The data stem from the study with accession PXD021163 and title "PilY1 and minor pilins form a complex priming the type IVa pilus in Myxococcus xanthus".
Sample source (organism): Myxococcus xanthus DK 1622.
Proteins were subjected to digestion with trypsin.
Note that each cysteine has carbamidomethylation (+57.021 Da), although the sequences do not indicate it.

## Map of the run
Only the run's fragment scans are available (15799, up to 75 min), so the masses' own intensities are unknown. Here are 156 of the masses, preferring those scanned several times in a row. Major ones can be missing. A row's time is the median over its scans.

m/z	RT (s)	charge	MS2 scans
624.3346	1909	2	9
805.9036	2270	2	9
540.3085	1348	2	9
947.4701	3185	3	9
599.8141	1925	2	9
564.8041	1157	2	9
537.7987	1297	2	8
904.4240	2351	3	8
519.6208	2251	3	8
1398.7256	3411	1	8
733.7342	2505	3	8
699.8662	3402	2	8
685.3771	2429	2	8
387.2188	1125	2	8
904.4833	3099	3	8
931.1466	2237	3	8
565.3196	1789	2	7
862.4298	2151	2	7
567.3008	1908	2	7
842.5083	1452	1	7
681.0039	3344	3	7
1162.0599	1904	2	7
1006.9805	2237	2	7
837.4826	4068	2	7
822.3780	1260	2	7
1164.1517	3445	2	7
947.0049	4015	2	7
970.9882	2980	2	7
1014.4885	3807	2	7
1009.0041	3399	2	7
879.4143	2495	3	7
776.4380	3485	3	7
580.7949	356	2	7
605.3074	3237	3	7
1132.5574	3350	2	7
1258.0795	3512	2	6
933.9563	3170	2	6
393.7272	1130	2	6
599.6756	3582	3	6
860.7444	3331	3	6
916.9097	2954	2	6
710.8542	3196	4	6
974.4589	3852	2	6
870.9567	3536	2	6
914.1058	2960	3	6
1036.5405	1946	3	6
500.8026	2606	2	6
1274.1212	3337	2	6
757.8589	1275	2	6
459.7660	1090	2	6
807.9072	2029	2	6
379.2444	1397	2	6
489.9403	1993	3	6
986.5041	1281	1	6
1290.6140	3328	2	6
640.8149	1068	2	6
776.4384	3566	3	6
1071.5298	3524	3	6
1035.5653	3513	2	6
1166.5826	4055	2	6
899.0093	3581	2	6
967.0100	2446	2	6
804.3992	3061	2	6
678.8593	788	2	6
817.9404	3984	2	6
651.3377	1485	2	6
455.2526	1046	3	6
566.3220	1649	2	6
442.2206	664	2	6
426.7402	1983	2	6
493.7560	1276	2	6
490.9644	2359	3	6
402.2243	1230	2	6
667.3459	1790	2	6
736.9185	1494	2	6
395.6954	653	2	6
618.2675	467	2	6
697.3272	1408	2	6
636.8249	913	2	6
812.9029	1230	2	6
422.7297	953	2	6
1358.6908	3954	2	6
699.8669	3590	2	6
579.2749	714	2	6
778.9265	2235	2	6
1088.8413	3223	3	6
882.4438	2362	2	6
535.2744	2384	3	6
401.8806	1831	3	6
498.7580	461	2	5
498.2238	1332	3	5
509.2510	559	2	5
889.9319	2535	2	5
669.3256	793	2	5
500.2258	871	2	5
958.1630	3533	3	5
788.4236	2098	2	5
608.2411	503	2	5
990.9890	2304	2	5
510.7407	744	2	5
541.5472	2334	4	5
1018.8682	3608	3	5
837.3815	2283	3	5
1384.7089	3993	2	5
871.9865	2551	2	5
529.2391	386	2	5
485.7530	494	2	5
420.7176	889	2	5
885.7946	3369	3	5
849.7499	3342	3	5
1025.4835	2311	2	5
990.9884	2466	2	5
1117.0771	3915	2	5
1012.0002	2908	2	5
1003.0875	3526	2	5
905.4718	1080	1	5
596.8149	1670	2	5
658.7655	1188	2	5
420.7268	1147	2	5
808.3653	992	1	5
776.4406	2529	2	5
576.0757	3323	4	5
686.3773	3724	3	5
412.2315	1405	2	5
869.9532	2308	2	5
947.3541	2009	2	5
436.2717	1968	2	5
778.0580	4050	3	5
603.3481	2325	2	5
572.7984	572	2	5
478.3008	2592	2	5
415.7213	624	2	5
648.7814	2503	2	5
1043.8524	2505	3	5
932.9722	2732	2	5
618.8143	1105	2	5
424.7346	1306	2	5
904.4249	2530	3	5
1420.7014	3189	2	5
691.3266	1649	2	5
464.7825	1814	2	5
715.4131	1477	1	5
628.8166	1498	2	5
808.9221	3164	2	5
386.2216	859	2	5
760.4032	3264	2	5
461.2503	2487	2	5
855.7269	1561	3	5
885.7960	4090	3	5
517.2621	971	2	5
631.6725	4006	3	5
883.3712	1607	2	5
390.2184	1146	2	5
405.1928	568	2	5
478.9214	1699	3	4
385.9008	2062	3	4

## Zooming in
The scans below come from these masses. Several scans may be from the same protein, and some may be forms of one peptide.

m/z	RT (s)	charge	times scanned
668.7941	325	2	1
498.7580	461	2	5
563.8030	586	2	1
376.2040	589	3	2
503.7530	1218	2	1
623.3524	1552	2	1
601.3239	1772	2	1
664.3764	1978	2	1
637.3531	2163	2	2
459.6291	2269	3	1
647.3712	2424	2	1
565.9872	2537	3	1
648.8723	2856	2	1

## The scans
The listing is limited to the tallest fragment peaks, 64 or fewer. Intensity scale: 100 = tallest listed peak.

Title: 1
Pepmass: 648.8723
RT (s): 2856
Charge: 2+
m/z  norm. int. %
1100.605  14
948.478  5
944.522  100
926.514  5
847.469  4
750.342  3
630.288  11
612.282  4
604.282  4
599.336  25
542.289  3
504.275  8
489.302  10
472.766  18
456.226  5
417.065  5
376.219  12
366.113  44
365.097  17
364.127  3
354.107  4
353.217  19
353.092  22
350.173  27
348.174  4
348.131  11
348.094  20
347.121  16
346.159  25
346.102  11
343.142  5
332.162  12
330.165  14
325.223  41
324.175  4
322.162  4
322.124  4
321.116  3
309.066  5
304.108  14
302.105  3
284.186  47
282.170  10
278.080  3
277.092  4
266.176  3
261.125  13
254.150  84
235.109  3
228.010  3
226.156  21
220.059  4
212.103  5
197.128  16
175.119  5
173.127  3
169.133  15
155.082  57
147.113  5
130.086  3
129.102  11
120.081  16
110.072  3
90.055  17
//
Peak annotations: [(147.113, "y_1"), (376.219, "y_4"), (489.302, "y_5"), (847.469, "y_8"), (944.522, "y_9"), (472.766, "y_9++"), (1100.605, "y_11"), (599.336, "y_12++"), (197.128, "b_2"), (254.150, "b_3"), (353.217, "b_4"), (129.102, "y_1-H2O"), (130.086, "y_1-NH3"), (926.514, "y_9-H2O"), (169.133, "a_2"), (226.156, "a_3"), (325.223, "a_4"), (343.142, "internal-PNM"), (456.226, "internal-PNML")]
Potential peptides: {"VPGVPNMLLGATK": 0.99}
Source protein: Lipoprotein (MXAN_2563, Q1D991)

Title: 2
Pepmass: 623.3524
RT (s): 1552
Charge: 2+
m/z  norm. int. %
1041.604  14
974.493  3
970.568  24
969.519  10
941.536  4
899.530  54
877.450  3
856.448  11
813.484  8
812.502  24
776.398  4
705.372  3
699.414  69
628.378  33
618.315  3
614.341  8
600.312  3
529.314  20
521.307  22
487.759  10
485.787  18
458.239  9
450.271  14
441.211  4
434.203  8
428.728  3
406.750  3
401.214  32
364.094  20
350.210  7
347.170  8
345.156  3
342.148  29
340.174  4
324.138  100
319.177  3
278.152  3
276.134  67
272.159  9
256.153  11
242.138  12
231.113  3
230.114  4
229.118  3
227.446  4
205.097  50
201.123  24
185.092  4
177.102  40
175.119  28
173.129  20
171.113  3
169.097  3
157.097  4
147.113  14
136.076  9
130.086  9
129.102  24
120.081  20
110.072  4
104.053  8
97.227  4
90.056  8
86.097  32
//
Peak annotations: [(175.119, "y_1"), (401.214, "y_3"), (529.314, "y_4"), (628.378, "y_5"), (699.414, "y_6"), (350.210, "y_6++"), (812.502, "y_7"), (406.750, "y_7++"), (899.530, "y_8"), (450.271, "y_8++"), (970.568, "y_9"), (485.787, "y_9++"), (1041.604, "y_10"), (521.307, "y_10++"), (205.097, "b_2"), (276.134, "b_3"), (347.170, "b_4"), (434.203, "b_5"), (600.312, "b_7-H2O"), (177.102, "a_2"), (319.177, "a_4"), (614.341, "precursor-H2O++"), (171.113, "internal-AV"), (173.129, "internal-SL-CO"), (201.123, "internal-SL"), (230.114, "internal-AAS"), (272.159, "internal-ASL"), (86.097, "Imm-L/I"), (120.081, "Imm-F")]
Potential peptides: {"GFAASLAVKPER": 0.99}
Source protein: Lipoprotein (MXAN_2563, Q1D991)

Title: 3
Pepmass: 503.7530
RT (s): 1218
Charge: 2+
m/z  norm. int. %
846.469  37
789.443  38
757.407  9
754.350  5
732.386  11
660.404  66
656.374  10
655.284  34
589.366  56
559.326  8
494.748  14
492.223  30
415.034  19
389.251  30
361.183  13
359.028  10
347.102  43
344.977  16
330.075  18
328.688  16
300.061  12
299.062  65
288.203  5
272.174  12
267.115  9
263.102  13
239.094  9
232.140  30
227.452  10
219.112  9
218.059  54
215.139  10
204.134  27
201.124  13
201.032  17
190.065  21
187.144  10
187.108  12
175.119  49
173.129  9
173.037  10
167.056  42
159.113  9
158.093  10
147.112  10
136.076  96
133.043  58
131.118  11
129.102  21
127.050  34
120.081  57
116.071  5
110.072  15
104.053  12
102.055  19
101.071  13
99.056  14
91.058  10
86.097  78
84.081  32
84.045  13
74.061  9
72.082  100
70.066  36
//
Peak annotations: [(175.119, "y_1"), (288.203, "y_2"), (389.251, "y_3"), (589.366, "y_5"), (660.404, "y_6"), (789.443, "y_7"), (846.469, "y_8"), (218.059, "b_2"), (347.102, "b_3"), (158.093, "y_1-NH3"), (133.043, "a_1"), (190.065, "a_2"), (494.748, "precursor-H2O++"), (74.061, "Imm-T"), (84.045, "Imm-E-H2O"), (86.097, "Imm-L/I"), (102.055, "Imm-E")]
Potential peptides: {"CGEASITLR": 0.99}
Source protein: DUF6484 domain-containing protein (MXAN_0284, Q1DFK9)
Probable co-eluting peptide: M[+15.9949]KDGGYSVYMEGR [z=3] - y_2 232.140, y_3 361.183, y_4 492.223, y_5 655.284, y_6 754.350

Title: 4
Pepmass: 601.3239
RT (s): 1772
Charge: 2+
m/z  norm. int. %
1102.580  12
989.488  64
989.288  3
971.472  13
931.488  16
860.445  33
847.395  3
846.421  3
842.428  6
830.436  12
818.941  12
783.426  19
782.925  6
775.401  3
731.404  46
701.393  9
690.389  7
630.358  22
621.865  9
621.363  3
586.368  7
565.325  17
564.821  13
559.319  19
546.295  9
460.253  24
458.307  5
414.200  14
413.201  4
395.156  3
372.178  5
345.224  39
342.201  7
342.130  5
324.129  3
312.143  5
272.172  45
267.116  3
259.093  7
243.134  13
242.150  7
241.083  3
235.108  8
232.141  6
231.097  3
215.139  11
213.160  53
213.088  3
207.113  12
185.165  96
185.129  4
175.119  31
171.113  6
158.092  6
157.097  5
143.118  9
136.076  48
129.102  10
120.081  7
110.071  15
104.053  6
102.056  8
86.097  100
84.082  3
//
Peak annotations: [(175.119, "y_1"), (232.141, "y_2"), (345.224, "y_3"), (460.253, "y_4"), (559.319, "y_5"), (630.358, "y_6"), (731.404, "y_7"), (860.445, "y_8"), (989.488, "y_9"), (1102.580, "y_10"), (213.160, "b_2"), (342.201, "b_3"), (158.092, "y_1-NH3"), (842.428, "y_8-H2O"), (971.472, "y_9-H2O"), (185.165, "a_2"), (143.118, "internal-AV-CO"), (171.113, "internal-AV"), (213.088, "internal-ET-H2O"), (215.139, "internal-LE-CO"), (231.097, "internal-ET"), (241.083, "internal-EE-H2O"), (243.134, "internal-LE"), (259.093, "internal-EE"), (372.178, "internal-LEE"), (86.097, "Imm-L/I"), (102.056, "Imm-E")]
Potential peptides: {"VLEETAVDLGR": 0.99}
Source protein: Outer membrane efflux protein (MXAN_7436, Q1CVN2)

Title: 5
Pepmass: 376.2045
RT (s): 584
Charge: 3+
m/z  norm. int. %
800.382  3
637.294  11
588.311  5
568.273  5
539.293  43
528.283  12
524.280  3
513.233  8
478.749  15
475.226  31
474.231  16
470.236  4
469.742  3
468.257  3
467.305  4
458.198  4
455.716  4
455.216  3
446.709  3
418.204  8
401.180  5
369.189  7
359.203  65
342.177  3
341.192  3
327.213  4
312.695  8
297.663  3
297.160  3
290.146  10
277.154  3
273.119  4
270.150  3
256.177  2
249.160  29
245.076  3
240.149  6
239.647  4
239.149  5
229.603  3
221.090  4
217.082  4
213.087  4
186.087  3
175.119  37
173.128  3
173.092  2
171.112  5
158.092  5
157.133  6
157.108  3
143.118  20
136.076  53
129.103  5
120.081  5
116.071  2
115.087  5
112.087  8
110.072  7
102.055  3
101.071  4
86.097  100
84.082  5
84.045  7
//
Peak annotations: [(175.119, "y_1"), (290.146, "y_2"), (418.204, "y_3"), (475.226, "y_4"), (588.311, "y_5"), (800.382, "y_7"), (478.749, "y_8++"), (528.283, "y_9++"), (171.112, "b_2"), (327.213, "b_3"), (539.293, "b_5"), (270.150, "b_5++"), (157.108, "y_1-H2O"), (158.092, "y_1-NH3"), (273.119, "y_2-NH3"), (401.180, "y_3-NH3"), (458.198, "y_4-NH3"), (229.603, "y_4-NH3++"), (469.742, "y_8-H2O++"), (470.236, "y_8-NH3++"), (143.118, "a_2"), (186.087, "internal-GQ"), (213.087, "internal-PD"), (256.177, "internal-VR"), (369.189, "internal-RPD"), (468.257, "internal-VRPD"), (84.045, "Imm-Q-NH3"), (86.097, "Imm-L/I"), (101.071, "Imm-Q"), (112.087, "Imm-R-NH3")]
Potential peptides: {"AVRPDLGQDR": 0.99}
Source protein: Lipoprotein (MXAN_2563, Q1D991)

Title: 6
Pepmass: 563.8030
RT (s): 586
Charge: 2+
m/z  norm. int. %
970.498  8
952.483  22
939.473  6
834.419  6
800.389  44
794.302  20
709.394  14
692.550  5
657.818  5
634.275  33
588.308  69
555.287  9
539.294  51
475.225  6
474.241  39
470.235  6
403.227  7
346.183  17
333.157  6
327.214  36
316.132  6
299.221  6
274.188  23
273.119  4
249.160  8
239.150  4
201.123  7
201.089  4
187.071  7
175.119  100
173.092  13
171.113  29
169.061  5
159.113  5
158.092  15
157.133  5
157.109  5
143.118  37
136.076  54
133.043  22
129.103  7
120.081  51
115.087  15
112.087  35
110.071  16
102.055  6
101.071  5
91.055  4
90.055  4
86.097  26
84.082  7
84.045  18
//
Same neutral mass as scan 5, in a different charge state and at about the same time. Shared peaks include scan 5's b_2, b_3, b_5, y_1, y_4, y_5 and y_7.
Peak annotations: [(175.119, "y_1"), (475.225, "y_4"), (588.308, "y_5"), (800.389, "y_7"), (171.113, "b_2"), (327.214, "b_3"), (539.294, "b_5"), (709.394, "b_7"), (952.483, "b_9"), (157.109, "y_1-H2O"), (158.092, "y_1-NH3"), (273.119, "y_2-NH3"), (470.235, "y_8-NH3++"), (143.118, "a_2"), (299.221, "a_3"), (555.287, "precursor-NH3++"), (84.045, "Imm-Q-NH3"), (86.097, "Imm-L/I"), (101.071, "Imm-Q"), (112.087, "Imm-R-NH3")]
Potential peptides: {"AVRPDLGQDR": 0.99}
Source protein: Lipoprotein (MXAN_2563, Q1D991)
Probable co-eluting peptide: EGFCCGAGGGR [z=2] - b_2 187.071, y_4 346.183, y_6 474.241, y_7 634.275, y_8 794.302

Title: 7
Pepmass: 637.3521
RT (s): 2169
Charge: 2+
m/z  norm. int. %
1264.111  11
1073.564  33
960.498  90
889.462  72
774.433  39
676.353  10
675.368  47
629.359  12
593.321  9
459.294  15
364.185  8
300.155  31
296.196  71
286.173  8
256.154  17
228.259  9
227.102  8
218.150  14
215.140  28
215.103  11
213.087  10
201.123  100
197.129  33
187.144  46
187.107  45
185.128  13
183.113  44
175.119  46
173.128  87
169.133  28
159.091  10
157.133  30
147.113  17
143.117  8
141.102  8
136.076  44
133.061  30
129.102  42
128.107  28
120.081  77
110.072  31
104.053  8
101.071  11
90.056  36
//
Peak annotations: [(147.113, "y_1"), (218.150, "y_2"), (459.294, "y_5"), (675.368, "y_7"), (774.433, "y_8"), (889.462, "y_9"), (960.498, "y_10"), (201.123, "b_2"), (129.102, "y_1-H2O"), (183.113, "b_2-H2O"), (296.196, "b_3-H2O"), (173.128, "a_2"), (157.133, "internal-LA-CO"), (185.128, "internal-LA"), (187.107, "internal-VS"), (187.144, "internal-TL-CO"), (197.129, "internal-TL-H2O"), (215.103, "internal-DV"), (215.140, "internal-TL"), (286.173, "internal-TLA"), (300.155, "internal-LAD")]
Potential peptides: {"VTLADVSEAGLAK": 0.99}
Source protein: 3-hydroxybutyryl-CoA dehydrogenase (mmgB, Q1D5U1)

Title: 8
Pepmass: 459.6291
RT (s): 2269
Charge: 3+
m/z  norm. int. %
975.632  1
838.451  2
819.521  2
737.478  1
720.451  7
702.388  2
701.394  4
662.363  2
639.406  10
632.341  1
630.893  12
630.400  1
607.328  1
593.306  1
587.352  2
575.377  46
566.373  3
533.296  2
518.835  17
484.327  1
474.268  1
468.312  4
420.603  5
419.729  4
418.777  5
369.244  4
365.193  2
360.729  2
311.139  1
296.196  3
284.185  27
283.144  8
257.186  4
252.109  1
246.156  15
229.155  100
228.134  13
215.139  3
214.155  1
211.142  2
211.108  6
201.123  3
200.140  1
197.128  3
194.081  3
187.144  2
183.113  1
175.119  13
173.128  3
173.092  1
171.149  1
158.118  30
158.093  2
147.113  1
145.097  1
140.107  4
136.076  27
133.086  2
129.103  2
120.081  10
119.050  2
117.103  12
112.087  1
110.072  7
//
Peak annotations: [(175.119, "y_1"), (484.327, "y_4"), (737.478, "y_6"), (369.244, "y_6++"), (418.777, "y_7++"), (468.312, "y_8++"), (518.835, "y_9++"), (575.377, "y_10++"), (639.406, "y_11++"), (228.134, "b_2"), (158.093, "y_1-NH3"), (720.451, "y_6-NH3"), (360.729, "y_6-NH3++"), (819.521, "y_7-NH3"), (566.373, "y_10-H2O++"), (630.400, "y_11-H2O++"), (630.893, "y_11-NH3++"), (211.108, "b_2-NH3"), (200.140, "a_2"), (296.196, "internal-VVP"), (112.087, "Imm-R-NH3")]
Potential peptides: {"VQLTVVPRPVLR": 0.99}
Source protein: Lipoprotein (MXAN_2563, Q1D991)
Probable co-eluting peptide: YFAGVHNLLDAR [z=3] - y_2 246.156, b_2 311.139, y_4 474.268, y_5 587.352, y_6 701.394, y_7 838.451

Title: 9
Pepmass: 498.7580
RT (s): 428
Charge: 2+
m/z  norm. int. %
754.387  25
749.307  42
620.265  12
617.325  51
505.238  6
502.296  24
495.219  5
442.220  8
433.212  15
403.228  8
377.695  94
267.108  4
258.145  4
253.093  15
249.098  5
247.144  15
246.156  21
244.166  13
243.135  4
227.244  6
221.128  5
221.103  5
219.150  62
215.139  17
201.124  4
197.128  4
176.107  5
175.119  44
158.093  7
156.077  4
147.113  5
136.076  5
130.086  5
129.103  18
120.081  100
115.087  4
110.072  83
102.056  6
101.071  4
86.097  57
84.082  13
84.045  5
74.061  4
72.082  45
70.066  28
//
Peak annotations: [(175.119, "y_1"), (403.228, "y_3"), (502.296, "y_4"), (617.325, "y_5"), (754.387, "y_6"), (377.695, "y_6++"), (442.220, "y_7++"), (243.135, "b_2"), (495.219, "b_4"), (158.093, "y_1-NH3"), (433.212, "y_7-H2O++"), (215.139, "a_2"), (249.098, "internal-EH-H2O"), (253.093, "internal-HD"), (267.108, "internal-EH"), (72.082, "Imm-V"), (84.045, "Imm-E-H2O"), (86.097, "Imm-L/I"), (102.056, "Imm-E"), (110.072, "Imm-H")]
Potential peptides: {"LEHDVVER": 0.99}
Source protein: Outer membrane efflux protein (MXAN_7436, Q1CVN2)

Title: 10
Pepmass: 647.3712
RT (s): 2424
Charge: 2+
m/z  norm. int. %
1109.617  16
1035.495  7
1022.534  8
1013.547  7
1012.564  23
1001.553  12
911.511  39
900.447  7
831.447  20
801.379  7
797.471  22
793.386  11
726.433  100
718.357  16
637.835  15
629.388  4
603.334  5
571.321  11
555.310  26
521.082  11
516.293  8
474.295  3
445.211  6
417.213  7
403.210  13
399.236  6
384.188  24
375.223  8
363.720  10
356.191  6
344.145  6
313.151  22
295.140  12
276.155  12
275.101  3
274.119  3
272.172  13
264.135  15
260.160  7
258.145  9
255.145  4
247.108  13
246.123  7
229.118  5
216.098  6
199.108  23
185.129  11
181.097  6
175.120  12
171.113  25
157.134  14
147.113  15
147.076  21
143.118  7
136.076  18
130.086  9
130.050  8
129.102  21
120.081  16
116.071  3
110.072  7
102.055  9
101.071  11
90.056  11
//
Peak annotations: [(175.120, "y_1"), (272.172, "y_2"), (403.210, "y_3"), (516.293, "y_4"), (629.388, "y_5"), (726.433, "y_6"), (363.720, "y_6++"), (797.471, "y_7"), (399.236, "y_7++"), (911.511, "y_8"), (1012.564, "y_9"), (1109.617, "y_10"), (555.310, "y_10++"), (185.129, "b_2"), (255.145, "y_2-NH3"), (157.134, "a_2"), (295.140, "internal-PTN-H2O"), (313.151, "internal-PTN"), (384.188, "internal-APTN")]
Potential peptides: {"LAPTNAPLIMPR": 0.99}
Source protein: Metallo-beta-lactamase domain-containing protein (MXAN_5386, Q1D1E0)

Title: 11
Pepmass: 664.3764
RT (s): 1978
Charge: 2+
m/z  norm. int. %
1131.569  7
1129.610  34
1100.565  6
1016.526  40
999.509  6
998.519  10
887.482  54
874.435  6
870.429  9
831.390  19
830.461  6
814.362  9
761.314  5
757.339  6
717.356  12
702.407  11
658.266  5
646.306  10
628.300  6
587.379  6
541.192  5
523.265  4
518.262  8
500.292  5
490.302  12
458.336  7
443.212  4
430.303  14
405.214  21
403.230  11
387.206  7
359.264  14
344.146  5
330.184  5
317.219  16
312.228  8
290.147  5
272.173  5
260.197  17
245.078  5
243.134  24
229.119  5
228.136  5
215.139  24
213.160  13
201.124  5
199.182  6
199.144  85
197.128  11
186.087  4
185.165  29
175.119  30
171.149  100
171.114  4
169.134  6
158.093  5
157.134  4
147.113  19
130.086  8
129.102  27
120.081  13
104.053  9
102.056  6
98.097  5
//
Peak annotations: [(147.113, "y_1"), (260.197, "y_2"), (359.264, "y_3"), (458.336, "y_4"), (587.379, "y_5"), (702.407, "y_6"), (830.461, "y_7"), (887.482, "y_8"), (1016.526, "y_9"), (1129.610, "y_10"), (199.144, "b_2"), (312.228, "b_3"), (870.429, "b_8"), (129.102, "y_1-H2O"), (130.086, "y_1-NH3"), (998.519, "y_9-H2O"), (999.509, "y_9-NH3"), (171.149, "a_2"), (158.093, "internal-GQ-CO"), (185.165, "internal-VI-CO"), (186.087, "internal-GQ"), (201.124, "internal-EV-CO"), (213.160, "internal-VI"), (215.139, "internal-IE-CO"), (229.119, "internal-EV"), (243.134, "internal-IE"), (245.078, "internal-DE"), (344.146, "internal-DEV"), (443.212, "internal-DEVV"), (102.056, "Imm-E")]
Potential peptides: {"VVIEGQDEVVLK": 0.99}
Source protein: DUF6484 domain-containing protein (MXAN_0284, Q1DFK9)

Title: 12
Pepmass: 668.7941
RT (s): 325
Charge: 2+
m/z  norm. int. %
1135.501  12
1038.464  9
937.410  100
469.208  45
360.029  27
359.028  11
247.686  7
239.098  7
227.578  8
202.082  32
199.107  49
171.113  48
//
Peak annotations: [(937.410, "y_9"), (469.208, "y_9++"), (1038.464, "y_10"), (1135.501, "y_11"), (202.082, "b_2"), (171.113, "internal-PT-CO"), (199.107, "internal-PT")]
Potential peptides: {"SNPTPSDSSDTTK": 0.90}
Source protein: Lipoprotein (MXAN_2276, Q1DA26)

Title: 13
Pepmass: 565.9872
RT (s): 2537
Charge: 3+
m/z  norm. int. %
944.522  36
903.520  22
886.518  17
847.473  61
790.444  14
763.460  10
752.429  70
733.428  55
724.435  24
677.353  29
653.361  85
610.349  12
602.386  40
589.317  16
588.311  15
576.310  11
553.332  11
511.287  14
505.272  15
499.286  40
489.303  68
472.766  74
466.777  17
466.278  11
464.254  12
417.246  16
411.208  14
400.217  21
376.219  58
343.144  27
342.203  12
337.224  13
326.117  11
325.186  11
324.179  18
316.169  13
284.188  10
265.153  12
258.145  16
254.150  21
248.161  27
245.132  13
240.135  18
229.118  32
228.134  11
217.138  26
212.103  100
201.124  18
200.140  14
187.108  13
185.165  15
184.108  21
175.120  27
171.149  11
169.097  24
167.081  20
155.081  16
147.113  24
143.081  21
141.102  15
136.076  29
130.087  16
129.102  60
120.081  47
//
Against scan 1, this peptide measures about 399.21 Da heavier. The peaks in common include that scan's y_1, y_4, y_5, y_8, y_9 and y_9++. Moved by the same mass: that scan's b_3 to 653.361 (b_7 here), b_4 to 752.429 (b_8 here).
Peak annotations: [(147.113, "y_1"), (248.161, "y_2"), (376.219, "y_4"), (489.303, "y_5"), (602.386, "y_6"), (733.428, "y_7"), (847.473, "y_8"), (944.522, "y_9"), (472.766, "y_9++"), (143.081, "b_2"), (400.217, "b_4"), (499.286, "b_5"), (653.361, "b_7"), (752.429, "b_8"), (129.102, "y_1-H2O"), (130.087, "y_1-NH3"), (464.254, "y_9-NH3++"), (724.435, "a_8"), (155.081, "internal-PG"), (184.108, "internal-PN-CO"), (212.103, "internal-PN"), (217.138, "internal-ML-CO"), (240.135, "internal-EK-H2O"), (245.132, "internal-ML"), (254.150, "internal-VPG"), (258.145, "internal-EK"), (343.144, "internal-PNM")]
Potential peptides: {"AAEKVPGVPNMLLGATK": 0.99}
Source protein: Lipoprotein (MXAN_2563, Q1D991)

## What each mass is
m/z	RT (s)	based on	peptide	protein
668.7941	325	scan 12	SNPTPSDSSDTTK	Lipoprotein (Q1DA26)
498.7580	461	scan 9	LEHDVVER	Outer membrane efflux protein (Q1CVN2)
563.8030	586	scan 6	AVRPDLGQDR	Lipoprotein (Q1D991)
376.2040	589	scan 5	AVRPDLGQDR	Lipoprotein (Q1D991)
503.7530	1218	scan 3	CGEASITLR	DUF6484 domain-containing protein (Q1DFK9)
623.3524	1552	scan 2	GFAASLAVKPER	Lipoprotein (Q1D991)
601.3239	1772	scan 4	VLEETAVDLGR	Outer membrane efflux protein (Q1CVN2)
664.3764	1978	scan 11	VVIEGQDEVVLK	DUF6484 domain-containing protein (Q1DFK9)
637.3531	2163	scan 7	VTLADVSEAGLAK	mmgB
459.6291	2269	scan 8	VQLTVVPRPVLR	Lipoprotein (Q1D991)
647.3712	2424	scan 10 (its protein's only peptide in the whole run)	LAPTNAPLIMPR	Metallo-beta-lactamase domain-containing protein (Q1D1E0) (rests on one peptide)
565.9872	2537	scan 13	AAEKVPGVPNMLLGATK	Lipoprotein (Q1D991)
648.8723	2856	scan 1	VPGVPNMLLGATK	Lipoprotein (Q1D991)

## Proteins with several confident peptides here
- Scans 1, 2, 5, 6, 8 and 13: 5 peptides of Lipoprotein (MXAN_2563, Q1D991). These scans cover residues 31-40, 100-111, 325-336 and 551-567 of its 610 residues.
- Scans 3 and 11: 2 peptides of DUF6484 domain-containing protein (MXAN_0284, Q1DFK9). These scans cover residues 124-144 of its 174 residues.
- Scans 4 and 9: 2 peptides of Outer membrane efflux protein (MXAN_7436, Q1CVN2). These scans cover residues 180-190 and 379-386 of its 446 residues.